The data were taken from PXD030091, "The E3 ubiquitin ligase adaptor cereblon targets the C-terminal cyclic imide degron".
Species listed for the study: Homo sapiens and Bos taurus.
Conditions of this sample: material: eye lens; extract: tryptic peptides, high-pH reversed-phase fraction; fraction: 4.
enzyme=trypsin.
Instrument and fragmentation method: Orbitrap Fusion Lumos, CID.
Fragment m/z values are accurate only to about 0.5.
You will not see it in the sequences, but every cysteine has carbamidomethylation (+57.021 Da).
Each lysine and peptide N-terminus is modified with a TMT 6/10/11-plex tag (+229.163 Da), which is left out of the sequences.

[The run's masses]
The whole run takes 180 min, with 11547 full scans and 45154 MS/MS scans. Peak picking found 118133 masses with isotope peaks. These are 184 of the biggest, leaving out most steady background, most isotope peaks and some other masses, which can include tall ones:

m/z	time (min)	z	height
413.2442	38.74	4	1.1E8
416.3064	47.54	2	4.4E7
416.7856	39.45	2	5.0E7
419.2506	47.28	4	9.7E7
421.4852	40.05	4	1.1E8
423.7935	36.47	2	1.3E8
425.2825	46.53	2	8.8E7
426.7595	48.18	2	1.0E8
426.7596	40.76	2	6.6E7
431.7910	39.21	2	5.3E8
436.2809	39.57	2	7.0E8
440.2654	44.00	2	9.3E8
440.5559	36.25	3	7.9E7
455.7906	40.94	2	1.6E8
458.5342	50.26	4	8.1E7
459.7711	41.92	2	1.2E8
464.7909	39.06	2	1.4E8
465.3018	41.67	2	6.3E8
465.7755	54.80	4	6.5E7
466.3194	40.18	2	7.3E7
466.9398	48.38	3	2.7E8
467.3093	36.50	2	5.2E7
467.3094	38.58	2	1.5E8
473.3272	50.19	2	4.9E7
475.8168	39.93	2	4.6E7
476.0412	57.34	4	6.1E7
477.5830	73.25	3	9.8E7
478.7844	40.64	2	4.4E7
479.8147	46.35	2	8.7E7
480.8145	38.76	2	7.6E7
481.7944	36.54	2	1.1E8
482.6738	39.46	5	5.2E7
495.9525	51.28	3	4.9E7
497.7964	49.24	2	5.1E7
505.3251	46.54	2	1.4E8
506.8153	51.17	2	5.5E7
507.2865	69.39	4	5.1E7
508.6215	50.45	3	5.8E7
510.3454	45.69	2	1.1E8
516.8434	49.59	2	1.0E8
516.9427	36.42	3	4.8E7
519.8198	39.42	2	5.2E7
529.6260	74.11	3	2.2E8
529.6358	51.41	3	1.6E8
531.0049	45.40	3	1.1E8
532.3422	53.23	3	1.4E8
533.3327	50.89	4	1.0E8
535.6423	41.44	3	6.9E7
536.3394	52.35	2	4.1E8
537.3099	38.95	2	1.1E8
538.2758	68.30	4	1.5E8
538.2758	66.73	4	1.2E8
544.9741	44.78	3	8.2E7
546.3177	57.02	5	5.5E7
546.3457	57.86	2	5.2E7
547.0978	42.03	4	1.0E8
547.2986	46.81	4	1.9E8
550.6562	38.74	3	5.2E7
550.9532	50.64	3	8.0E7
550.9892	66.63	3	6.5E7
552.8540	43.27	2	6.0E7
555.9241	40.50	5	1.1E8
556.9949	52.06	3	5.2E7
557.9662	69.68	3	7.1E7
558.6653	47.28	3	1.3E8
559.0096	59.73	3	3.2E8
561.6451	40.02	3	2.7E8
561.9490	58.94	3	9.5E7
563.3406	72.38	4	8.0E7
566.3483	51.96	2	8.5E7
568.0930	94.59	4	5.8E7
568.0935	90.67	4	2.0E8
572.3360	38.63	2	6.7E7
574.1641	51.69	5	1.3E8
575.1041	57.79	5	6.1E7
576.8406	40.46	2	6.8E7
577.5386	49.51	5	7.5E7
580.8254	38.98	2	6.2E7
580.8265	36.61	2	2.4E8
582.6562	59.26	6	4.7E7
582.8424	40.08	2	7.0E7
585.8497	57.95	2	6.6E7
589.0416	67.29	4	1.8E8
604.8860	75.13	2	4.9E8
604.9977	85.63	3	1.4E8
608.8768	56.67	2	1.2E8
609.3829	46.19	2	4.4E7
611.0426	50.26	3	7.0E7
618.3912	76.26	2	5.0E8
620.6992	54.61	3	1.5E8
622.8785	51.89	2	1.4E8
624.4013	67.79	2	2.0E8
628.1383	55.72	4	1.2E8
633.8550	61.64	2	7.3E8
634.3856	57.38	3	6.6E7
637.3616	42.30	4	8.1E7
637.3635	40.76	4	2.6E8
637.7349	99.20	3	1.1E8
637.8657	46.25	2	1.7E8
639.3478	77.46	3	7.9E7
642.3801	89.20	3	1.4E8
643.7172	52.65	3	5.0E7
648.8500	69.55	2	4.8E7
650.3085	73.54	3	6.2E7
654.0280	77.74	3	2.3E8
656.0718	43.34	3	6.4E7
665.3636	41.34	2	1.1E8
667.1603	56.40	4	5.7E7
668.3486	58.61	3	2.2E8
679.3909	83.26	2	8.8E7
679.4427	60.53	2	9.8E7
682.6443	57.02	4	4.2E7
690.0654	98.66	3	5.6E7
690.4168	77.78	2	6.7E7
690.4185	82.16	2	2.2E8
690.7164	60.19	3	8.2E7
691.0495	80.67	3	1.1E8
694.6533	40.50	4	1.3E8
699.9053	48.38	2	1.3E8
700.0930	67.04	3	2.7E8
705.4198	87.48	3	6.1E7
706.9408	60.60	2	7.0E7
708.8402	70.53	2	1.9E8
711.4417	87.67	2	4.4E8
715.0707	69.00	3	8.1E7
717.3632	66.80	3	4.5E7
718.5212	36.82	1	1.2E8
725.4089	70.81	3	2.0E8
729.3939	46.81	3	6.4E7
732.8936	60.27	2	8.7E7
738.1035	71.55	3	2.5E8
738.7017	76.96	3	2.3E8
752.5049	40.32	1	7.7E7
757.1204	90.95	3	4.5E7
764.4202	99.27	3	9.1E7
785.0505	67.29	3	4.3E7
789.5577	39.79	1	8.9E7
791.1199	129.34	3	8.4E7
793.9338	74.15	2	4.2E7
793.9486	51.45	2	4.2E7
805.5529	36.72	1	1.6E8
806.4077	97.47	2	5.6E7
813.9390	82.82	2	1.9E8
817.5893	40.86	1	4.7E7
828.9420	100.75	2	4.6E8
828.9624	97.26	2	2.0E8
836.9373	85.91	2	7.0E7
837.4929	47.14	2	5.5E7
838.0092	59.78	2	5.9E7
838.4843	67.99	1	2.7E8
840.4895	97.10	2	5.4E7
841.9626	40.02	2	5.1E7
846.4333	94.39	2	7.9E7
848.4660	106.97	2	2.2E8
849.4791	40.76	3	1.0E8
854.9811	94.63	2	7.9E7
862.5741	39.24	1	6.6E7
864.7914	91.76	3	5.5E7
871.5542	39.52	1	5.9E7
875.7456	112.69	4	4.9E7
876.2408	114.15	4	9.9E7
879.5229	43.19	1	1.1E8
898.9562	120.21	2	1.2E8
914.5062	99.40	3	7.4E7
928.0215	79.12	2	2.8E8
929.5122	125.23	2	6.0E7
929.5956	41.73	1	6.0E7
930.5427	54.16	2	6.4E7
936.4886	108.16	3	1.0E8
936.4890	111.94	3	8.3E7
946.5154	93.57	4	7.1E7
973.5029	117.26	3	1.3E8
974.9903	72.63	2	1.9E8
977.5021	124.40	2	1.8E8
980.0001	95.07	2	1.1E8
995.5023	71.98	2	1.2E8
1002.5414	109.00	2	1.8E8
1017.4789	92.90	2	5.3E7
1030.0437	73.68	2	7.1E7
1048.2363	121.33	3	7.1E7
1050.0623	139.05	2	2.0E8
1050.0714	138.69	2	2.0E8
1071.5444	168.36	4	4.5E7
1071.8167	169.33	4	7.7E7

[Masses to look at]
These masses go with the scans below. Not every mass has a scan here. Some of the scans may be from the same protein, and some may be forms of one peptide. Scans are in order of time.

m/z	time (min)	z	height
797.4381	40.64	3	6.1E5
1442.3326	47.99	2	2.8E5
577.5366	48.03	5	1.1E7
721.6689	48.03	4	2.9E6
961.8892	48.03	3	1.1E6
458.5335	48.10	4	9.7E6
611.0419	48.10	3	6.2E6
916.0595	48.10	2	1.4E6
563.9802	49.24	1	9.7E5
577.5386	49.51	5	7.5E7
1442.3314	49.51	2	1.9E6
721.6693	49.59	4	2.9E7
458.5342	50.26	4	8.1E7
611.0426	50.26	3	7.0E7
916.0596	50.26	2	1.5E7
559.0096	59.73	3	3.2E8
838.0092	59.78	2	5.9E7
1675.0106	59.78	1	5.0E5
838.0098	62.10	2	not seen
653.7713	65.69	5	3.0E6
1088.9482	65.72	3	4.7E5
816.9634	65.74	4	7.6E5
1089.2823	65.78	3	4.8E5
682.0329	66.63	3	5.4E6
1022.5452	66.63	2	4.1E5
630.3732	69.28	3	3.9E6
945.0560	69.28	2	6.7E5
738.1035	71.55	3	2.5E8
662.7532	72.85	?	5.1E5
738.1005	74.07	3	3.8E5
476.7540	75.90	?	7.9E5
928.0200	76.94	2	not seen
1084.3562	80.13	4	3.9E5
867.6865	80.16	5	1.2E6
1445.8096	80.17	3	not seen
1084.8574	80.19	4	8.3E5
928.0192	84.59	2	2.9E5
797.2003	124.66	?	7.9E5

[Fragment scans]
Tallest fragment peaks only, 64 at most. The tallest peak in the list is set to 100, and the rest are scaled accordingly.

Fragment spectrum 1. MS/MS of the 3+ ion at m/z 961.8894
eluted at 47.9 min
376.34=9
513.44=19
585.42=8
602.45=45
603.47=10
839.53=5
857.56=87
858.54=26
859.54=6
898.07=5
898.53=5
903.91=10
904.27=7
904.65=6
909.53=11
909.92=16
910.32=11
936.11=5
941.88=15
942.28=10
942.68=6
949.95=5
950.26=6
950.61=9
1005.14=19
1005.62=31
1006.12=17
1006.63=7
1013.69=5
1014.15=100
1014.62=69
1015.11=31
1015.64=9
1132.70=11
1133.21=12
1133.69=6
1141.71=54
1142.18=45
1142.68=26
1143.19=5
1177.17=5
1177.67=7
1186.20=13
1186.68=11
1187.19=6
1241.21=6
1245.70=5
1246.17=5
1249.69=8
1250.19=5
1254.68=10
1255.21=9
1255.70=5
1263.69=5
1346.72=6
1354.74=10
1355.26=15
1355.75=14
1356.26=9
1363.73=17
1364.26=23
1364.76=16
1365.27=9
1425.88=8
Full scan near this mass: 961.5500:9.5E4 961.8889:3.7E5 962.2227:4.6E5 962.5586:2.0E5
First choice: RTDSLSSLRPIKVDSQEHK
Confidence: 90%
From: Beta-crystallin B2 (CRYBB2, P02522)
Ion assignments:
b14(2+)	1014.15
y5	857.56
y16(2+)	1141.71
b3	602.45
y5 13C	858.54
b14-18(2+)	1005.14
y2	513.44
b17(2+)	1186.20
y16-18(2+)	1132.70
b18(2+)	1254.68
b3 13C	603.47
y1	376.34
b3-17	585.42
y18(2+)	1249.69
y5-18	839.53
b9	1245.70

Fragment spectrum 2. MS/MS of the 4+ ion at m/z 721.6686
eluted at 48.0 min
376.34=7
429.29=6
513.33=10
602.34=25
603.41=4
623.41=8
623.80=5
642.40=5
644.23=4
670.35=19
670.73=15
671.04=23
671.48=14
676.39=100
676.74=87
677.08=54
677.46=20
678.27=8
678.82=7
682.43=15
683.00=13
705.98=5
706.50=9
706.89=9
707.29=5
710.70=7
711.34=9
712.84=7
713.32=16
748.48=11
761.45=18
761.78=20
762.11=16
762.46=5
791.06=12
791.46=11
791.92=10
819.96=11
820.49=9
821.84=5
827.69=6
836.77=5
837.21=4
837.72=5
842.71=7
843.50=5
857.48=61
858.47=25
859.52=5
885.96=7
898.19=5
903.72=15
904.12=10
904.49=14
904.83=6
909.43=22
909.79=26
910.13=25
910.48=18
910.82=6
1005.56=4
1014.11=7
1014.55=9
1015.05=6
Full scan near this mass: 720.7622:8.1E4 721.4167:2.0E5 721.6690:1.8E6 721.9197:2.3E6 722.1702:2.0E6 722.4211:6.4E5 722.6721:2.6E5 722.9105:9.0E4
Same neutral mass as scan 1, at another charge and at about the same time. The peaks in common include that scan's b3, b14(2+), y1, y2 and y5.
First choice: RTDSLSSLRPIKVDSQEHK
Confidence: 90%
From: Beta-crystallin B2 (CRYBB2, P02522)
Ion assignments:
b14(3+)	676.39
y5	857.48
b3	602.34
y5 13C	858.47
y16(3+)	761.78
y10(2+)	819.96
b17(3+)	791.46
y2	513.33
b14(2+)	1014.55
b9(2+)	623.41
y1	376.34
y5(2+)	429.29
y3	642.40
b3 13C	603.41

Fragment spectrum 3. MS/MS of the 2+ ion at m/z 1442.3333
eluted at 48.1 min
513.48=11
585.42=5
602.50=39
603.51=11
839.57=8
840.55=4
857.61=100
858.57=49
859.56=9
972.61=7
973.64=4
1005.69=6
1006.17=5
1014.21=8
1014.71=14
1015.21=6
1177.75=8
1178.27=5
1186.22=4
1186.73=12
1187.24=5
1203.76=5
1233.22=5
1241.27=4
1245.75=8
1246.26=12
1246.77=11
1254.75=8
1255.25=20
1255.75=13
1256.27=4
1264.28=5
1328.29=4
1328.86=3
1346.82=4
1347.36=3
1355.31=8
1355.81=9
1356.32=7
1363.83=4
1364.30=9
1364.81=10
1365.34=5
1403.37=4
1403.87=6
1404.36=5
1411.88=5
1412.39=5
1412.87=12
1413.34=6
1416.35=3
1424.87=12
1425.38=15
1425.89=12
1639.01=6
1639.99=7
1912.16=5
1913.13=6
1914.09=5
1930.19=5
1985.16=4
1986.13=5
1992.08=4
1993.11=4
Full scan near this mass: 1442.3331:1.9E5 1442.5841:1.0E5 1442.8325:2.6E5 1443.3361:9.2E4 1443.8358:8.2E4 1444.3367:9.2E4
Same neutral mass as scan 1, in a different charge state and at about the same time. Shared peaks include that scan's b3, b9, b14(2+), y2 and y5.
First choice: RTDSLSSLRPIKVDSQEHK
Confidence: 90%
From: Beta-crystallin B2 (CRYBB2, P02522)
Ion assignments:
y5	857.61
y5 13C	858.57
b3	602.50
b3 13C	603.51
y2	513.48
y5-18	839.57
b14(2+)	1014.21
b9	1245.75
y6	972.61
y10 13C	1639.99
y10	1639.01
b13 13C	1913.13
y8-17	1411.88
b3-17	585.42
b13	1912.16
y6 13C	973.64

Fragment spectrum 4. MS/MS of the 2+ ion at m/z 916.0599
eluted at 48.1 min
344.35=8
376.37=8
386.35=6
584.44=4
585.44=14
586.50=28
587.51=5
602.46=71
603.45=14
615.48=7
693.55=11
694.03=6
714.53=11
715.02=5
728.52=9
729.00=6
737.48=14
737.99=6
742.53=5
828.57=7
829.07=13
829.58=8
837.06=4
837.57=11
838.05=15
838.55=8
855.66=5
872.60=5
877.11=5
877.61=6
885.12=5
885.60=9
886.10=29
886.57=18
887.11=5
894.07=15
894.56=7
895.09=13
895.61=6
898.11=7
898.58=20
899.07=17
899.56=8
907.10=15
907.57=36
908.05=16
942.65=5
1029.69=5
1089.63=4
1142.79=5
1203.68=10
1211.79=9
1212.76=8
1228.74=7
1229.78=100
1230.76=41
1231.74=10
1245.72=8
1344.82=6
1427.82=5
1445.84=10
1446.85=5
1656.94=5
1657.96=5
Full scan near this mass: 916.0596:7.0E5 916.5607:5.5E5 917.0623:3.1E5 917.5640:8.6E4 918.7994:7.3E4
Against scan 1, this peptide measures about 1052.54 Da lighter. Recurring here: scan 1's b3, b9 and y1. Moved by the same mass, divided by the ion's charge: scan 1's b18(2+) to 728.52 (b11(2+) here), y16(2+) to 615.48 (y9(2+) here).
First choice: RTDSLSSLRPIK
Confidence: 99%
From: Beta-crystallin B2 (CRYBB2, P02522)
Ion assignments:
y9	1229.78
b3	602.46
y9 13C	1230.76
y3	586.50
p-18(2+)	907.10
b3-17	585.44
b3 13C	603.45
y11-18(2+)	714.53
y5-18	837.57
y11	1445.84
b11(2+)	728.52
y9-18	1211.79
b9	1245.72
y1	376.37
y9(2+)	615.48
b9-17	1228.74
b1	386.35
y10	1344.82
y3 13C	587.51
b6-17	872.60
y5	855.66
y7	1029.69
y11 13C	1446.85
y6	942.65
y4	742.53
y8	1142.79
b3-18	584.44
b8	1089.63

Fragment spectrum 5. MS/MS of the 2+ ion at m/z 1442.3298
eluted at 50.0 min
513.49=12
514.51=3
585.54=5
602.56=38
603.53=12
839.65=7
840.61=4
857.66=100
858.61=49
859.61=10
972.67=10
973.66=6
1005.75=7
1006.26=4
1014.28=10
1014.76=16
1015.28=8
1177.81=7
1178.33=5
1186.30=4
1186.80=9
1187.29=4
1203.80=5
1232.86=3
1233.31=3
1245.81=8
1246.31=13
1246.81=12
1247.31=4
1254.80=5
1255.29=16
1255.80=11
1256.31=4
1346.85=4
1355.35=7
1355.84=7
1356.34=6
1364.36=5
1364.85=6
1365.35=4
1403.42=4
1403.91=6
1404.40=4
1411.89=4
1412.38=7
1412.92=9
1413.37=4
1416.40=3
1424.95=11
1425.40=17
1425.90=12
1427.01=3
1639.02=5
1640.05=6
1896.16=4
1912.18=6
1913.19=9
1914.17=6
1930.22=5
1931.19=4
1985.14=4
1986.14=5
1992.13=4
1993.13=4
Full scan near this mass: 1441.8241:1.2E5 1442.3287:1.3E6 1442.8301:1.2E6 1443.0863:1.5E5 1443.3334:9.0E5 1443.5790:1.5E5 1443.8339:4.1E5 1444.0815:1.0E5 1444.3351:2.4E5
Same neutral mass as scan 2, at another charge, but 2 min later. Recurring here: that scan's b3, b14(2+), y2 and y5.
First choice: RTDSLSSLRPIKVDSQEHK
Confidence: 90%
From: Beta-crystallin B2 (CRYBB2, P02522)
Ion assignments:
y5	857.66
y5 13C	858.61
b3	602.56
y2	513.49
b3 13C	603.53
y6	972.67
b14(2+)	1014.28
b13 13C	1913.19
b9	1245.81
y5-18	839.65
b13	1912.18
y10 13C	1640.05
y6 13C	973.66
y10	1639.02
b18(2+)	1254.80
b3-17	585.54
b17(2+)	1186.30
y8-17	1411.89
y2 13C	514.51

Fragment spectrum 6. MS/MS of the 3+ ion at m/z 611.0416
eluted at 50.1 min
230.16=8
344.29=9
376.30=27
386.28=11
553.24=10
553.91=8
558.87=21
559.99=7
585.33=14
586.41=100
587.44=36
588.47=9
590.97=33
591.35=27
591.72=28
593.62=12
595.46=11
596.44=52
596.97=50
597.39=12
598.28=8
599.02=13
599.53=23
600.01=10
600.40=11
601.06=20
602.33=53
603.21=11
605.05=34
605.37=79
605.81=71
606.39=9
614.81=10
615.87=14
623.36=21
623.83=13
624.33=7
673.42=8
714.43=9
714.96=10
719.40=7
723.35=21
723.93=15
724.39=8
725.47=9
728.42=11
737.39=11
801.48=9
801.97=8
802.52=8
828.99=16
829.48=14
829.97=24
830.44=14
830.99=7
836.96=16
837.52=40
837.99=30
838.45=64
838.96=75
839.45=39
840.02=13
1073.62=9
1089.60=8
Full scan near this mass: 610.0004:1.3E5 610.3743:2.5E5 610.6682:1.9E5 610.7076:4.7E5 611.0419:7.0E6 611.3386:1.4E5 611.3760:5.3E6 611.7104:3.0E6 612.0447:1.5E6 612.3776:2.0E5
Same neutral mass as scan 4, at another charge, but 2 min later. Recurring here: that scan's b1, b3, b8, b11(2+), y1, y3 and y9(2+).
First choice: RTDSLSSLRPIK
Confidence: 98%
From: Beta-crystallin B2 (CRYBB2, P02522)
Ion assignments:
y3	586.41
p-18(3+)	605.37
b3	602.33
y5-18	837.52
y3 13C	587.44
y1	376.30
b9(2+)	623.36
y11(2+)	723.35
b3-17	585.33
y9(2+)	615.87
b11(2+)	728.42
b3 13C	603.21
b1	386.28
y4-17	725.47
b8	1089.60
b11-18(2+)	719.40

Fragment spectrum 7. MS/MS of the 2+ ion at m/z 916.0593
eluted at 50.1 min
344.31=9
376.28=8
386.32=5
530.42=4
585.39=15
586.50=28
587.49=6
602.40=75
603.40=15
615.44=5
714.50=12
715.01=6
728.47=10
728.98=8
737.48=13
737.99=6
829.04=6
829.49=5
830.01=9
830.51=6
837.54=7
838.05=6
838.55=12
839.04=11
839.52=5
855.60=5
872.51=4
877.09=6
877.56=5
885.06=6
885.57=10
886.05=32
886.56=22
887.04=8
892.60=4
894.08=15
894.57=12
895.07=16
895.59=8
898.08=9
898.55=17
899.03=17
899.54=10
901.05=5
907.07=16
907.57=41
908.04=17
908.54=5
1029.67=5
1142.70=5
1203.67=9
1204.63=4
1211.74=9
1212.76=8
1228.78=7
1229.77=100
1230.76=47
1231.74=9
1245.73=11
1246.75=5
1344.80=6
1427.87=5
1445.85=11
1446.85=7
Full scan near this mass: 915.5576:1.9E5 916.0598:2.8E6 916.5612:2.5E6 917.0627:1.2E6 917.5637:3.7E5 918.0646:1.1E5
The same neutral mass as scan 6, in a different charge state and at about the same time. Shared peaks include scan 6's b1, b3, b11(2+), y1, y3 and y9(2+).
First choice: RTDSLSSLRPIK
Confidence: 99%
From: Beta-crystallin B2 (CRYBB2, P02522)
Ion assignments:
y9	1229.77
b3	602.40
y9 13C	1230.76
y3	586.50
p-17(2+)	908.04
p-18(2+)	907.07
b3 13C	603.40
b3-17	585.39
y11-18(2+)	714.50
y5-17	838.55
y11	1445.85
b9	1245.73
b11(2+)	728.47
y9-18	1211.74
y1	376.28
y11 13C	1446.85
y5-18	837.54
b9-17	1228.78
y3 13C	587.49
y10	1344.80
b9 13C	1246.75
b1	386.32
y9(2+)	615.44
y5	855.60
y8	1142.70
y7	1029.67
b6-17	872.51

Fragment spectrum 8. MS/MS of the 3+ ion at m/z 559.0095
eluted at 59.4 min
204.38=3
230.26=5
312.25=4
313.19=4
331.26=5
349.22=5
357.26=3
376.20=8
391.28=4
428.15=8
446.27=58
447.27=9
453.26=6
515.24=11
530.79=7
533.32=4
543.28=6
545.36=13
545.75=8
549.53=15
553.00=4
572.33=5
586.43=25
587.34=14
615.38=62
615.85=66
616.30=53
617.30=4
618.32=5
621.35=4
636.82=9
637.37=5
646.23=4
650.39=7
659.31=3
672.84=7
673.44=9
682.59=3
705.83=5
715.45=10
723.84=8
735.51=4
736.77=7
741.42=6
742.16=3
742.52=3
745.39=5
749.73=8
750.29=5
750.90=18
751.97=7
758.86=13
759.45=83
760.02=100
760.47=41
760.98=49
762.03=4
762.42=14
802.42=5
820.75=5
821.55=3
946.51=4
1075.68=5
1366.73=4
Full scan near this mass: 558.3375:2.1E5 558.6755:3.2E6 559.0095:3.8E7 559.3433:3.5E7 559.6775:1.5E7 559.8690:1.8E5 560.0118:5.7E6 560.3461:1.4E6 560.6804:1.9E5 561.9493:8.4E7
Relative to scan 6, this peptide measures about 156.10 Da lighter. Shared peaks include scan 6's y1, y3 and y9(2+). Moved by the same mass, divided by the ion's charge: that scan's b3 to 446.27 (b2 here), b9(2+) to 545.36 (b8(2+) here), b11(2+) to 650.39 (b10(2+) here).
First choice: TDSLSSLRPIK
Confidence: 99%
From: Beta-crystallin B2 (CRYBB2, P02522)
Ion assignments:
y9(2+)	615.85
b2	446.27
y3	586.43
b8(2+)	545.36
b3-18 or y7(2+)	515.24
b5-18	715.45
b2 13C	447.27
y1	376.20
y10(2+)	672.84
b10(2+)	650.39
b1	331.26
b6-18	802.42
b3	533.32
b4	646.23

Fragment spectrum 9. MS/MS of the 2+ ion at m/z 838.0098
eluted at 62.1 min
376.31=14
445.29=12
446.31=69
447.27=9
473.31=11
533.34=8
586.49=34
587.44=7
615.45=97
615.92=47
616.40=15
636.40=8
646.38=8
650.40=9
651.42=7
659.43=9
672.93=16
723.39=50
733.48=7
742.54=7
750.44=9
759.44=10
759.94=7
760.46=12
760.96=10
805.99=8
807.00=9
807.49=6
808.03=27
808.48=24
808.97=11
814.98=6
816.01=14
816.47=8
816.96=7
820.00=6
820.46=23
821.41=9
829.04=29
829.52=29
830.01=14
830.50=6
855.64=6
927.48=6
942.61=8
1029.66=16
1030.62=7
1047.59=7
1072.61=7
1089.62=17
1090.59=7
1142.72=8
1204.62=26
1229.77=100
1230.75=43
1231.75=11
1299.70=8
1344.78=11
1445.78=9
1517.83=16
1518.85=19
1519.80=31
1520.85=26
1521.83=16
Same neutral mass as scan 8, at another charge, but 3 min later. Shared peaks include scan 8's b2, b3, b4, b10(2+), y1, y3, y9(2+) and y10(2+).
First choice: TDSLSSLRPIK
Confidence: 99%
From: Beta-crystallin B2 (CRYBB2, P02522)
Ion assignments:
y9	1229.77
y9(2+)	615.45
b2	446.31
y9 13C	1230.75
y3	586.49
p-18(2+)	829.04
b6	820.46
b8	1089.62
y7	1029.66
y10(2+)	672.93
y1	376.31
y10	1344.78
b6 13C	821.41
b2 13C	447.27
b10(2+)	650.40
y8	1142.72
b4	646.38
y6	942.61
b3	533.34
b10	1299.70
y3 13C	587.44
y4	742.54
b8 13C	1090.59
b8-17	1072.61
y7 13C	1030.62
b5	733.48
y5	855.64

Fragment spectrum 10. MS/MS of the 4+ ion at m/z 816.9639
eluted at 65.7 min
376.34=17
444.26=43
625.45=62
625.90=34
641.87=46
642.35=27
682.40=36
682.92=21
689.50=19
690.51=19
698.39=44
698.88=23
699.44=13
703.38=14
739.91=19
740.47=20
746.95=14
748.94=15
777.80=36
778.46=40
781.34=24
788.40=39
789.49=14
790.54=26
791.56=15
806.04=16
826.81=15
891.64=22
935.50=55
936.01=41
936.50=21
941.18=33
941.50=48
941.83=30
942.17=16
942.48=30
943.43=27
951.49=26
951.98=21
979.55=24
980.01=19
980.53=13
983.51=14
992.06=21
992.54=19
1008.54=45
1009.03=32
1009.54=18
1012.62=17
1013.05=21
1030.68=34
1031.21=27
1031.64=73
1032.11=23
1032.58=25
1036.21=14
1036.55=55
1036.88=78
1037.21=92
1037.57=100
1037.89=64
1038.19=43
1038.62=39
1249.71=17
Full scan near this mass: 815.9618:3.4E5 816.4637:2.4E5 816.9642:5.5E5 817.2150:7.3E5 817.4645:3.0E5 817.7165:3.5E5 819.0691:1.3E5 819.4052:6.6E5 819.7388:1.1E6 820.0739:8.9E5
First choice: VDSQEHKITLYENPNFTGKK
Confidence: 99%
From: Beta-crystallin B2 (CRYBB2, P02522)
Ion assignments:
y7(2+)	625.45
y12(2+)	935.50
y18(3+)	941.50
b7(2+)	641.87
b13(2+)	1008.54
b8(2+)	698.39
b2	444.26
b5	788.40
y8(2+)	682.40
y3	790.54
b12(2+)	951.49
y4	891.64
y13(2+)	992.06
y1	376.34
y7	1249.71
b9(2+)	748.94
y15(3+)	826.81
y3 13C	791.56
b5 13C	789.49
y9(2+)	746.95

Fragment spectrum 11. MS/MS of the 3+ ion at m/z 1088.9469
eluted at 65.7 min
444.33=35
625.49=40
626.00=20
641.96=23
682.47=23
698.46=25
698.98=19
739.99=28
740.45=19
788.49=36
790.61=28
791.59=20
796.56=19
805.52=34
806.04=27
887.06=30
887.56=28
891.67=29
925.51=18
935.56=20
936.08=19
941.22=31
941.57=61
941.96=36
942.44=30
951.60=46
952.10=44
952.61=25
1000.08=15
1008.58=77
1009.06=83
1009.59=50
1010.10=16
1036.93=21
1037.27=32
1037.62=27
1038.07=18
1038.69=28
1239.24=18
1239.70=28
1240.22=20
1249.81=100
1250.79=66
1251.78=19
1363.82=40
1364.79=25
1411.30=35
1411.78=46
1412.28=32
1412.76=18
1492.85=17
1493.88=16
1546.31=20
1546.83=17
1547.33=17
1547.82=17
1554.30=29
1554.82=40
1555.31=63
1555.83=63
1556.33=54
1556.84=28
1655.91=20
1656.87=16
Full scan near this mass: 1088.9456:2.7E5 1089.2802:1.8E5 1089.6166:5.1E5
The same neutral mass as scan 10, in a different charge state and at about the same time. Recurring here: that scan's b13(2+), y3, y4, y7, y7(2+), y8(2+), y12(2+) and y18(3+).
First choice: VDSQEHKITLYENPNFTGKK
Confidence: 99%
From: Beta-crystallin B2 (CRYBB2, P02522)
Ion assignments:
y7	1249.81
b13(2+)	1008.58
y7 13C	1250.79
y18(3+)	941.57
y18(2+)	1411.78
b12(2+)	951.60
y7(2+)	625.49
y8	1363.82
b5	788.49
b2	444.33
b10(2+)	805.52
b11(2+)	887.06
y4	891.67
y15(2+)	1239.70
y5	1038.69
y3	790.61
y8 13C	1364.79
b8(2+)	698.46
b7(2+)	641.96
y8(2+)	682.47
y12(2+)	935.56
y10	1655.91
b10-18(2+)	796.56
b6	925.51
y9	1492.85
y10 13C	1656.87
y9 13C	1493.88

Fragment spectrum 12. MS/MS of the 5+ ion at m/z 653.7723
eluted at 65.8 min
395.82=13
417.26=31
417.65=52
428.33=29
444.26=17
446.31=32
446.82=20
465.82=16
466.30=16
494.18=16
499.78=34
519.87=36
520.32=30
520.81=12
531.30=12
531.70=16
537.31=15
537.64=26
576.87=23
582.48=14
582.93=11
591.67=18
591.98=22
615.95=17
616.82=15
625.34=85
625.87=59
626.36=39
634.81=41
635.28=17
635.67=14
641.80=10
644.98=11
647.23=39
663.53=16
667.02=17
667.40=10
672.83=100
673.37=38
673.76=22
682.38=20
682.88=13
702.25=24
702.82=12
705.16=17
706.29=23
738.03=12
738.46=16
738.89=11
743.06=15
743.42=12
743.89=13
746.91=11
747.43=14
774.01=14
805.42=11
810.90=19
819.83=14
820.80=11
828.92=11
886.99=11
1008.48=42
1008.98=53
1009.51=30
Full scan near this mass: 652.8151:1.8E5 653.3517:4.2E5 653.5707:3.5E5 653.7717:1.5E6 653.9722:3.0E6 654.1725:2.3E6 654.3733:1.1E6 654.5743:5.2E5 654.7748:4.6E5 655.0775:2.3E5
The same neutral mass as scan 10, at another charge and at about the same time. Shared peaks include that scan's b2, b13(2+) and y7(2+).
First choice: VDSQEHKITLYENPNFTGKK
Confidence: 99%
From: Beta-crystallin B2 (CRYBB2, P02522)
Ion assignments:
b13(3+)	672.83
y7(2+)	625.34
b13(2+)	1008.98
b12(3+)	634.81
y5(2+)	519.87
y4(2+)	446.31
b2	444.26
b3	531.30
b10(2+)	805.42
b11(2+)	886.99

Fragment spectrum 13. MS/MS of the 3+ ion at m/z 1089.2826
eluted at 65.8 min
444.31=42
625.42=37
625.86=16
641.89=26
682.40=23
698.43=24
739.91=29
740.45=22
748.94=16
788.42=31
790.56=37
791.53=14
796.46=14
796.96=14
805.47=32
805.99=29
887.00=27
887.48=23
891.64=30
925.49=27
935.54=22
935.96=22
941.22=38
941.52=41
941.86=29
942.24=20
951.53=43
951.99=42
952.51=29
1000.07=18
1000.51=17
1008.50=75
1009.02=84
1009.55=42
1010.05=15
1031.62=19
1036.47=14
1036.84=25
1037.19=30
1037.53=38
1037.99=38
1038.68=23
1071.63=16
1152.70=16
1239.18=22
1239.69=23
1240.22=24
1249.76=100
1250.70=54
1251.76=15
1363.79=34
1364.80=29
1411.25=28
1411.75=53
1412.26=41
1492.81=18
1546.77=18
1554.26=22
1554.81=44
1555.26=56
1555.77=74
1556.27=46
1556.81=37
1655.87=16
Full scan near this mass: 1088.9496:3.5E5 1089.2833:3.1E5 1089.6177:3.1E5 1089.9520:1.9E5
First choice: VDSQEHKITLYENPNFTGKK isolated at M+1
Confidence: 98%
From: Beta-crystallin B2 (CRYBB2, P02522)
Ion assignments:
y7	1249.76
b13(2+)	1009.02
y7 13C	1250.70
y18(2+)	1411.75
b12(2+)	951.53
b2	444.31
y18(3+)	941.52
y3	790.56
y7(2+)	625.42
y8	1363.79
b10(2+)	805.47
b5	788.42
y4	891.64
y8 13C	1364.80
b6	925.49
b11(2+)	887.00
b7(2+)	641.89
b8(2+)	698.43
y15(2+)	1239.69
y5	1038.68
y8(2+)	682.40
y12(2+)	935.54
y9	1492.81
y10	1655.87
y6	1152.70
b9(2+)	748.94
y3 13C	791.53
b10-18(2+)	796.46

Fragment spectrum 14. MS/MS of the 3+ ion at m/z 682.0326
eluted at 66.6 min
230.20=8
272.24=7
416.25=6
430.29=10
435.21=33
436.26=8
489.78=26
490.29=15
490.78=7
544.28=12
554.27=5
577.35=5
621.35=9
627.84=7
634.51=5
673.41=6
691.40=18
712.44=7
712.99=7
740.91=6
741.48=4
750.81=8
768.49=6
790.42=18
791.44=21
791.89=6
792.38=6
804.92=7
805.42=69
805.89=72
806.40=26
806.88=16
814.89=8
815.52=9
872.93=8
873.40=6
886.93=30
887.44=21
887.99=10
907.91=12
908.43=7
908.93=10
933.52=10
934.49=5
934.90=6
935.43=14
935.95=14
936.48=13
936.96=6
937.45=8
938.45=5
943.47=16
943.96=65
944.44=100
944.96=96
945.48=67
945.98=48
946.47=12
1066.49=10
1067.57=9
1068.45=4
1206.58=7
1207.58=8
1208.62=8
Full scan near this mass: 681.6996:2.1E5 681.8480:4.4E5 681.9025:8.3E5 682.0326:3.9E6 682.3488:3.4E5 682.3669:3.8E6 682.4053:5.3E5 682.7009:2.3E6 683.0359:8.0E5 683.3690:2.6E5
First choice: GEQFVFEKGEYPR
Confidence: 99%
From: Beta-crystallin B2 (CRYBB2, P02522)
Ion assignments:
b10(2+)	805.89
y3	435.21
b11(2+)	886.93
y6(2+)	489.78
b4	691.40
b5	790.42
b12(2+)	935.43
b3	544.28
b7	1066.49
y5	621.35
y11(2+)	814.89
y3 13C	436.26
y10(2+)	750.81
b8(2+)	712.44
y8(2+)	627.84
y2	272.24
b2	416.25
b9(2+)	740.91
b4-18	673.41
y7(2+)	554.27

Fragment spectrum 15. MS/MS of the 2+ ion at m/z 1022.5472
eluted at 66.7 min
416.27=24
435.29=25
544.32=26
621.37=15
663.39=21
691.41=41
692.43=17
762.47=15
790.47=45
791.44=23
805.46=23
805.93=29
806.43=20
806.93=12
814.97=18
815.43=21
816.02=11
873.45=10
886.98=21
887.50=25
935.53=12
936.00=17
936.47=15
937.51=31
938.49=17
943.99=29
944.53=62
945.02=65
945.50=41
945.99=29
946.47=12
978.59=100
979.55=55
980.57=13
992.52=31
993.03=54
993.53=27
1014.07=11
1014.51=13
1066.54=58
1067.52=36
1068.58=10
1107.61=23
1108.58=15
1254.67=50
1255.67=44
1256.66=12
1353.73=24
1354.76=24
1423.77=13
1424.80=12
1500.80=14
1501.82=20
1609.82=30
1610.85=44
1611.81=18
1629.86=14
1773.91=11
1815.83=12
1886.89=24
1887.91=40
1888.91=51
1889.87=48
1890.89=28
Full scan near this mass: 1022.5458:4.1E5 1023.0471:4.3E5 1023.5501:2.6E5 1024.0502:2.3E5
Same neutral mass as scan 14, at another charge and at about the same time. The peaks in common include scan 14's b4, b5, b7, b10(2+), b11(2+), b12(2+), y3 and y5.
First choice: GEQFVFEKGEYPR
Confidence: 99%
From: Beta-crystallin B2 (CRYBB2, P02522)
Ion assignments:
y6	978.59
b7	1066.54
y6 13C	979.55
y8	1254.67
b5	790.47
y8 13C	1255.67
b4	691.41
b7 13C	1067.52
b6	937.51
b10	1609.82
b3	544.32
y3	435.29
y9	1353.73
y9 13C	1354.76
b2	416.27
y7	1107.61
b5 13C	791.44
b10(2+)	805.46
y11(2+)	815.43
b11(2+)	886.98
a4	663.39
b6 13C	938.49
b4 13C	692.43
y5	621.37
y7 13C	1108.58
a5	762.47
y10	1500.80
b8	1423.77
p-17(2+)	1014.51
b12(2+)	935.53
b8 13C	1424.80

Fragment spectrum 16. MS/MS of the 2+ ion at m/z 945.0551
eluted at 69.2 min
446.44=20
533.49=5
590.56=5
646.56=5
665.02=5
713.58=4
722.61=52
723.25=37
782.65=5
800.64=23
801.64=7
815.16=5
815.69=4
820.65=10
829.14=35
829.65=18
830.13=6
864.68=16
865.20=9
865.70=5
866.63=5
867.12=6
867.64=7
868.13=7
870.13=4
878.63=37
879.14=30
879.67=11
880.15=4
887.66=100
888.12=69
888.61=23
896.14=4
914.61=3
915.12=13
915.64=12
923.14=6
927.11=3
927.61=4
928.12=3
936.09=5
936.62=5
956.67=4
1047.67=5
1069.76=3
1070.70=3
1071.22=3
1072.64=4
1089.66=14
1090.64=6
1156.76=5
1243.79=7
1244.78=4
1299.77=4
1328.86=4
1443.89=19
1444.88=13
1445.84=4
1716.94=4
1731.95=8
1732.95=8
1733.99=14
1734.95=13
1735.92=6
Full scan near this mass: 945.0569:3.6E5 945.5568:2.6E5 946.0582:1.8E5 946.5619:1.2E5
Against scan 8, this peptide measures about 214.09 Da heavier. Recurring here: scan 8's b2, b3 and b4. Shifted by that mass, divided by the ion's charge: scan 8's y1 to 590.56 (y3 here), y3 to 800.64 (y5 here), y9(2+) to 722.61 (y11(2+) here).
First choice: TDSLSSLRPIKVD
Confidence: 99%
From: Beta-crystallin B2 (CRYBB2, P02522)
Ion assignments:
y11(2+)	722.61
b12(2+)	878.63
b11(2+)	829.14
y5	800.64
b2	446.44
y11	1443.89
b8	1089.66
y11 13C	1444.88
b7-18	915.64
b6	820.65
y5 13C	801.64
y9	1243.79
b8 13C	1090.64
b4	646.56
y8	1156.76
b3	533.49
y5-18	782.65
y3	590.56
y9 13C	1244.78
y6	956.67
b8-17	1072.64
b10	1299.77
y7	1069.76

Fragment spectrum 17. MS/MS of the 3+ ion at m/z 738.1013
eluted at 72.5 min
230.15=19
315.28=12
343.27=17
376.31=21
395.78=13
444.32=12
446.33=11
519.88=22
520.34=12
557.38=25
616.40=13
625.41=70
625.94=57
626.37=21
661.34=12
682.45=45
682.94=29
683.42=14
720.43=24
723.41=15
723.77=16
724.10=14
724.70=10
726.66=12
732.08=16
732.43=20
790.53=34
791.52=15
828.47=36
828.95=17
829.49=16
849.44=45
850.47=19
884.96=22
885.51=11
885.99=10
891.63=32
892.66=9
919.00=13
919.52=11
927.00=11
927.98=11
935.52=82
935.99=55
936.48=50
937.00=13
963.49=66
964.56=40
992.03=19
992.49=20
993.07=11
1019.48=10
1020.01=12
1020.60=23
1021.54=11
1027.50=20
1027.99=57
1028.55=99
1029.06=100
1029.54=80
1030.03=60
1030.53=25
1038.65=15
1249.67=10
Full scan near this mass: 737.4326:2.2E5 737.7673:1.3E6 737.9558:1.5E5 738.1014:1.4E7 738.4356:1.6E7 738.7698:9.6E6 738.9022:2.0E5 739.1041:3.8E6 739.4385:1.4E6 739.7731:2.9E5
Compared with scan 11, the neutral mass is about 1052.54 Da lighter. The peaks in common include scan 11's y3, y4, y5, y7, y7(2+), y8(2+) and y12(2+).
First choice: ITLYENPNFTGKK
Confidence: 99%
From: Beta-crystallin B2 (CRYBB2, P02522)
Ion assignments:
y12(2+)	935.52
y7(2+)	625.41
b6	963.49
y8(2+)	682.45
b5	849.44
b6 13C	964.56
y10(2+)	828.47
y3	790.53
y4	891.63
b3	557.38
b4	720.43
y5-18	1020.60
y5(2+)	519.88
y11(2+)	884.96
y1	376.31
p-18(3+)	732.43
b5 13C	850.47
b1	343.27
y3 13C	791.52
y5	1038.65
y7-18(2+)	616.40
b12(2+)	919.00
y3(2+)	395.78
b9(2+)	661.34
b2	444.32
a1	315.28
y4(2+)	446.33
y5-18 13C	1021.54
y7	1249.67
y4 13C	892.66

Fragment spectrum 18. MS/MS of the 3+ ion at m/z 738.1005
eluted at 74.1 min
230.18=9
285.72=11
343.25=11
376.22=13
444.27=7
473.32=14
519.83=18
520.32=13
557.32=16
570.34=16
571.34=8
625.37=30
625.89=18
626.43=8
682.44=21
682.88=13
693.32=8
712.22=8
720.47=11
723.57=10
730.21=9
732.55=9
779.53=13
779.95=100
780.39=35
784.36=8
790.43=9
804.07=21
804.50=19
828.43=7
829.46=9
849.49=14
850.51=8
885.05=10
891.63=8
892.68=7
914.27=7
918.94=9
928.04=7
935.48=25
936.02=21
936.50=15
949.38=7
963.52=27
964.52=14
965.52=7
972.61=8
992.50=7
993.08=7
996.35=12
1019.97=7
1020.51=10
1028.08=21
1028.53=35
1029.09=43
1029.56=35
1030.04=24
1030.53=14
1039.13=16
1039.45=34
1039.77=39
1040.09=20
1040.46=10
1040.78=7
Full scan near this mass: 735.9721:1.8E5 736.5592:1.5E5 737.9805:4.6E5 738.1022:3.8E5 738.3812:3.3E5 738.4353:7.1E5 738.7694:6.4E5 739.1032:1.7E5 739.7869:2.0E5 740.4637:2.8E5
The same precursor as scan 17, but 2 min later. The peaks in common include scan 17's y3, y4, y5(2+), y7(2+), y8(2+), y10(2+), y11(2+) and y12(2+).
First choice: ITLYENPNFTGKK
Confidence: 99%
From: Beta-crystallin B2 (CRYBB2, P02522)
Ion assignments:
y7(2+)	625.37
b6	963.52
y12(2+)	935.48
y8(2+)	682.44
y5(2+)	519.83
b3	557.32
b5	849.49
b6 13C	964.52
b6-18(2+)	473.32
y1	376.22
b4	720.47
b1	343.25
y11(2+)	885.05
y3	790.43
b12(2+)	918.94
y4	891.63
b10(2+)	712.22
b5 13C	850.51
y10(2+)	828.43
b2	444.27

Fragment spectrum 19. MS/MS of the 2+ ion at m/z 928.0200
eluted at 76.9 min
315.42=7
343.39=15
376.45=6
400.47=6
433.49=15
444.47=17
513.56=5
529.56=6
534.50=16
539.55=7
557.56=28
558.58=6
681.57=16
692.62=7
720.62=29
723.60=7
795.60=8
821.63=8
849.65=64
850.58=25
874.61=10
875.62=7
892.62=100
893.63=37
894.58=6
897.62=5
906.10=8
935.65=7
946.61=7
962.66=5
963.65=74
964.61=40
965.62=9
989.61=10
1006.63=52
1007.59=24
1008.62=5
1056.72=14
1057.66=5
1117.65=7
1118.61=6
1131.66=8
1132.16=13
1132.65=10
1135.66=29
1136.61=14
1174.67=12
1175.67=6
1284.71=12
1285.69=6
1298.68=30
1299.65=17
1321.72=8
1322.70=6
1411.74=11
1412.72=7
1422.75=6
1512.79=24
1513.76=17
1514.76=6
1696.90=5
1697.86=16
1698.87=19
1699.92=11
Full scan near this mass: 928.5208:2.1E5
Relative to scan 18, the neutral mass is about 357.25 Da lighter. Recurring here: scan 18's b1, b2, b3, b4, b5, b6 and y1. Moved by the same mass: scan 18's y3 to 433.49 (y2 here), y4 to 534.50 (y3 here).
First choice: ITLYENPNFTGK
Confidence: 99%
From: Beta-crystallin B2 (CRYBB2, P02522)
Ion assignments:
y6	892.62
b6	963.65
b5	849.65
y7	1006.63
b6 13C	964.61
y6 13C	893.63
y9	1298.68
y8	1135.66
b4	720.62
b3	557.56
b5 13C	850.58
y11	1512.79
y7 13C	1007.59
b2	444.47
y11 13C	1513.76
y9 13C	1299.65
y4	681.57
y3	534.50
y2	433.49
b1	343.39
y8 13C	1136.61
b8	1174.67
y10	1411.74
y7-17	989.61
y6-18	874.61
b9	1321.72
a5	821.63
y5	795.60
b3-18	539.55
a1	315.42
y10 13C	1412.72
y8-18	1117.65
b6-17	946.61
a6	935.65
a4	692.62
a3	529.56
y1	376.45
b8 13C	1175.67
b3 13C	558.58
b10	1422.75
b9 13C	1322.70

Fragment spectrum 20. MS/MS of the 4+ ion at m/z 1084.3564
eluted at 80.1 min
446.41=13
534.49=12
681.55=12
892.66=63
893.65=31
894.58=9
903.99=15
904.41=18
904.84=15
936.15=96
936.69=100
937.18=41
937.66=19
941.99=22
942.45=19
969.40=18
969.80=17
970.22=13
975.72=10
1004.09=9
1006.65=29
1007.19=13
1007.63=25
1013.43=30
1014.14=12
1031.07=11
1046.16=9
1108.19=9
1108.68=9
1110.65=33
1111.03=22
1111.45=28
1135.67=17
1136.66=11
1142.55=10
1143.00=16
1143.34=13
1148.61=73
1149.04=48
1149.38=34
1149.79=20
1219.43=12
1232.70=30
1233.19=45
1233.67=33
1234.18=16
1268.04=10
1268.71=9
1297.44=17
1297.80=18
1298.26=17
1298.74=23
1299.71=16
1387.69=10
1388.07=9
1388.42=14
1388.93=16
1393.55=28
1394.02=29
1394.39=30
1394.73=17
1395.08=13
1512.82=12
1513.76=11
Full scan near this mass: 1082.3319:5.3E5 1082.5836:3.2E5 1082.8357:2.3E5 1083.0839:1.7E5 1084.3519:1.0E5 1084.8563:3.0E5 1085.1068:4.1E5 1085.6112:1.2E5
Compared with scan 19, this peptide measures about 2479.37 Da heavier. The peaks in common include scan 19's y3, y4, y6, y7, y8, y9 and y11.
First choice: TDSLSSLRPIKVDSQEHKITLYENPNFTGK
Confidence: 90%
From: Beta-crystallin B2 (CRYBB2, P02522)
Ion assignments:
b13(2+)	936.15
b24(3+)	1148.61
y6	892.66
b23(3+)	1110.65
y6 13C	893.65
y17(2+)	1232.70
y7	1006.65
y9	1298.74
y28(3+)	1297.44
y8	1135.67
b2	446.41
y11	1512.82
y3	534.49
y4	681.55
y11 13C	1513.76
y8 13C	1136.66
b16(2+)	1108.19

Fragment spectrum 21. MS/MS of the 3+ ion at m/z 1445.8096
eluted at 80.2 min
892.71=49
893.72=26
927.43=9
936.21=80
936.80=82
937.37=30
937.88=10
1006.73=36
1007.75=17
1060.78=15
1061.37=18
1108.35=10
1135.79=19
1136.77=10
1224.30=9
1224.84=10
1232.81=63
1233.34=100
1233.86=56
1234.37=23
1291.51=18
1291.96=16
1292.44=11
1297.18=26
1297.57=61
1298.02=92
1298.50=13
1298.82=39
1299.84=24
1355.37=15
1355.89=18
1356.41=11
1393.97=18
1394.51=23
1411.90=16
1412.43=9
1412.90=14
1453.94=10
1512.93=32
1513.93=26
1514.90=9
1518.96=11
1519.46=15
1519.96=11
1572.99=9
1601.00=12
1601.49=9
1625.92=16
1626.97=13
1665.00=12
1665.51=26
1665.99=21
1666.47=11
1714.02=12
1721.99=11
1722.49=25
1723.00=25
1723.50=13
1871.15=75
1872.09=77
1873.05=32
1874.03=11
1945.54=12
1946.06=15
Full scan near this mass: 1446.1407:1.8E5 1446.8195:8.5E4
First choice: TDSLSSLRPIKVDSQEHKITLYENPNFTGK isolated at M+1
Confidence: 45%
Close rivals: TDSLSSLRPIKVDSQ(deam)EHKITLYENPNFTGK 35%; something else 20%
From: Beta-crystallin B2 (CRYBB2, P02522), if the peptide is right
Ion assignments (first sequence):
b13(2+)	936.21
b13 13C	1872.09
b13	1871.15
y17(2+)	1232.81
y6	892.71
y9	1298.82
y7	1006.73
y11	1512.93
y6 13C	893.72
y11 13C	1513.93
y8	1135.79
y7 13C	1007.75
y12	1625.92
y10	1411.90
y14(2+)	1060.78
b18(2+)	1355.37
y12 13C	1626.97
y28(2+)	1945.54
b23(2+)	1665.00
b24(2+)	1721.99
b16(2+)	1108.35
y8 13C	1136.77

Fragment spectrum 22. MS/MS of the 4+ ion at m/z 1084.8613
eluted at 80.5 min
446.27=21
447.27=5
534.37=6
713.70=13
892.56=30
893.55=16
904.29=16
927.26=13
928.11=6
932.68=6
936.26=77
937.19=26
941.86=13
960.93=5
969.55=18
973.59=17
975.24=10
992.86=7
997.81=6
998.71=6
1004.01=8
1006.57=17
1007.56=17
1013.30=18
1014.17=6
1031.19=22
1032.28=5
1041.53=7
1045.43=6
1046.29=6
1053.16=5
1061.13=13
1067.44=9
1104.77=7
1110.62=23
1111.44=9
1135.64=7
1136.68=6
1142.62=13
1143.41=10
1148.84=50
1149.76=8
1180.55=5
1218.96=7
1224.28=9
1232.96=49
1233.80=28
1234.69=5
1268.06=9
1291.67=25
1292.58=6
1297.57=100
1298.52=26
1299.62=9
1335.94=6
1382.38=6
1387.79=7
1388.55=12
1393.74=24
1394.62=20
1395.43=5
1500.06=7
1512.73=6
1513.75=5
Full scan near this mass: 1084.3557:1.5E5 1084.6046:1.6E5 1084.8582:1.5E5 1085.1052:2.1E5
First choice: TDSLSSLRPIKVDSQEHKITLYENPNFTGK isolated at M+2
Confidence: 65%
Close rivals: TDSLSSLRPIKVDSQEHKITLYENPN(deam)FTGK isolated at M+1 15%; TDSLSSLRPIKVDSQEHKITLYEN(deam)PNFTGK isolated at M+1 10%
From: Beta-crystallin B2 (CRYBB2, P02522)
Ion assignments (first sequence):
b13(2+)	936.26
y17(2+)	1232.96
y6	892.56
y10-18	1393.74
b23(3+)	1110.62
b2	446.27
y10-18 13C	1394.62
y7	1006.57
y6 13C	893.55
b19(3+)	941.86
b22(3+)	1067.44
b27(3+) or y27(3+)	1268.06
y8	1135.64
y8 13C	1136.68
y11	1512.73
y3	534.37
y11 13C	1513.75
b2 13C	447.27

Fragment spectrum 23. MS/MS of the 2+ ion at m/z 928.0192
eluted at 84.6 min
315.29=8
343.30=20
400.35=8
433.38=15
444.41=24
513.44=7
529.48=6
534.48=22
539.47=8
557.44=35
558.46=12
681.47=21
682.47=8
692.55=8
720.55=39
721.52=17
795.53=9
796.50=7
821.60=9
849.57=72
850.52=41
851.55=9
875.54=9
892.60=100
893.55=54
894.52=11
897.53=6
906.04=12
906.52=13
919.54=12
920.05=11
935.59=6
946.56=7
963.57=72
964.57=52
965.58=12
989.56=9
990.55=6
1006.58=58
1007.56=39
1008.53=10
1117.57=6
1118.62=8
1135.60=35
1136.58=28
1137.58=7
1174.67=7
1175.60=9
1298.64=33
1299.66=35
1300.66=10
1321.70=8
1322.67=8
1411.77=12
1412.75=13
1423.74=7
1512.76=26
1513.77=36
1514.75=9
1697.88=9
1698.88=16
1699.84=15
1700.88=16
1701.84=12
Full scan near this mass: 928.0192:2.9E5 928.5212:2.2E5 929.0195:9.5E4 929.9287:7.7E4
Same precursor as scan 19, but 8 min later. Shared peaks include scan 19's y4, y5, y6, y7, y8, y9, y10 and y11.
First choice: ITLYENPNFTGK
Confidence: 99%
From: Beta-crystallin B2 (CRYBB2, P02522)
Ion assignments:
y6	892.60
b6	963.57
b5	849.57
y7	1006.58
y6 13C	893.55
b6 13C	964.57
b5 13C	850.52
b4	720.55
y7 13C	1007.56
b3	557.44
y8	1135.60
y9	1298.64
y8 13C	1136.58
y11	1512.76
b2	444.41
y3	534.48
y4	681.47
b1	343.30
b4 13C	721.52
y2	433.38
b3 13C	558.46
y10	1411.77
y5	795.53
y7-17	989.56
y6-17	875.54
a5	821.60
b9 13C	1322.67
y4 13C	682.47
b9	1321.70
y8-17	1118.62
a1	315.29
b3-18	539.47
a4	692.55
b8	1174.67
b6-17	946.56
y8-18	1117.57
a6	935.59
a3	529.48
y7-17 13C	990.55

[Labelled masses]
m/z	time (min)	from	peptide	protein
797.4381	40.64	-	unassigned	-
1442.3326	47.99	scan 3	RTDSLSSLRPIKVDSQEHK	CRYBB2
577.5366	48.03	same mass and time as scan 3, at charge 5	RTDSLSSLRPIKVDSQEHK	CRYBB2
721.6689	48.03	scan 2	RTDSLSSLRPIKVDSQEHK	CRYBB2
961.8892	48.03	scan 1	RTDSLSSLRPIKVDSQEHK	CRYBB2
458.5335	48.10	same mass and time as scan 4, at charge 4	RTDSLSSLRPIK	CRYBB2
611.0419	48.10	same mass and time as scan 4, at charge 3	RTDSLSSLRPIK	CRYBB2
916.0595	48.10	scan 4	RTDSLSSLRPIK	CRYBB2
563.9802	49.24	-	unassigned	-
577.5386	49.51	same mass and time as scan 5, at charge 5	RTDSLSSLRPIKVDSQEHK	CRYBB2
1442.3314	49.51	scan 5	RTDSLSSLRPIKVDSQEHK	CRYBB2
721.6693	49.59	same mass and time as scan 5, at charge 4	RTDSLSSLRPIKVDSQEHK	CRYBB2
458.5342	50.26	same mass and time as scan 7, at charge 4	RTDSLSSLRPIK	CRYBB2
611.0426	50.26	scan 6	RTDSLSSLRPIK	CRYBB2
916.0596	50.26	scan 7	RTDSLSSLRPIK	CRYBB2
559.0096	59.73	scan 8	TDSLSSLRPIK	CRYBB2
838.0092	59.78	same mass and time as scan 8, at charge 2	TDSLSSLRPIK	CRYBB2
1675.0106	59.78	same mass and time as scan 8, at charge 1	TDSLSSLRPIK	CRYBB2
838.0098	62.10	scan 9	TDSLSSLRPIK	CRYBB2
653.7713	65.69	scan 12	VDSQEHKITLYENPNFTGKK	CRYBB2
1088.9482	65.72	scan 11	VDSQEHKITLYENPNFTGKK	CRYBB2
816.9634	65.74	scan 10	VDSQEHKITLYENPNFTGKK	CRYBB2
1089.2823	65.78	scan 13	VDSQEHKITLYENPNFTGKK isolated at M+1	CRYBB2
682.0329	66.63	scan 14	GEQFVFEKGEYPR	CRYBB2
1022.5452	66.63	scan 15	GEQFVFEKGEYPR	CRYBB2
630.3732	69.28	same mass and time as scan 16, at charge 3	TDSLSSLRPIKVD	CRYBB2
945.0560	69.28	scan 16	TDSLSSLRPIKVD	CRYBB2
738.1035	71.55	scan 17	ITLYENPNFTGKK	CRYBB2
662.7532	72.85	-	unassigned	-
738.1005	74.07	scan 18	ITLYENPNFTGKK	CRYBB2
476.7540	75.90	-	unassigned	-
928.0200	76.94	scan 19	ITLYENPNFTGK	CRYBB2
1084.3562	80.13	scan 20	TDSLSSLRPIKVDSQEHKITLYENPNFTGK	CRYBB2
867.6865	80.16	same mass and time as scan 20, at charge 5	TDSLSSLRPIKVDSQEHKITLYENPNFTGK	CRYBB2
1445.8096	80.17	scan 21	TDSLSSLRPIKVDSQEHKITLYENPNFTGK isolated at M+1 (only a guess)	CRYBB2, if the peptide is right
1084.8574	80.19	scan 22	TDSLSSLRPIKVDSQEHKITLYENPNFTGK isolated at M+2 (uncertain)	CRYBB2
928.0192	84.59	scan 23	ITLYENPNFTGK	CRYBB2
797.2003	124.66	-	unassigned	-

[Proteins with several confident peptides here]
- Scans 1, 2, 3, 4, 5, 6, 7, 8, 9, 10, 11, 12, 13, 14, 15, 16, 17, 18, 19, 20, 22 and 23: 9 peptides of Beta-crystallin B2 (CRYBB2, P02522). These scans cover residues 69-81 and 90-121 of its 205 residues. Scan 21 may belong here too.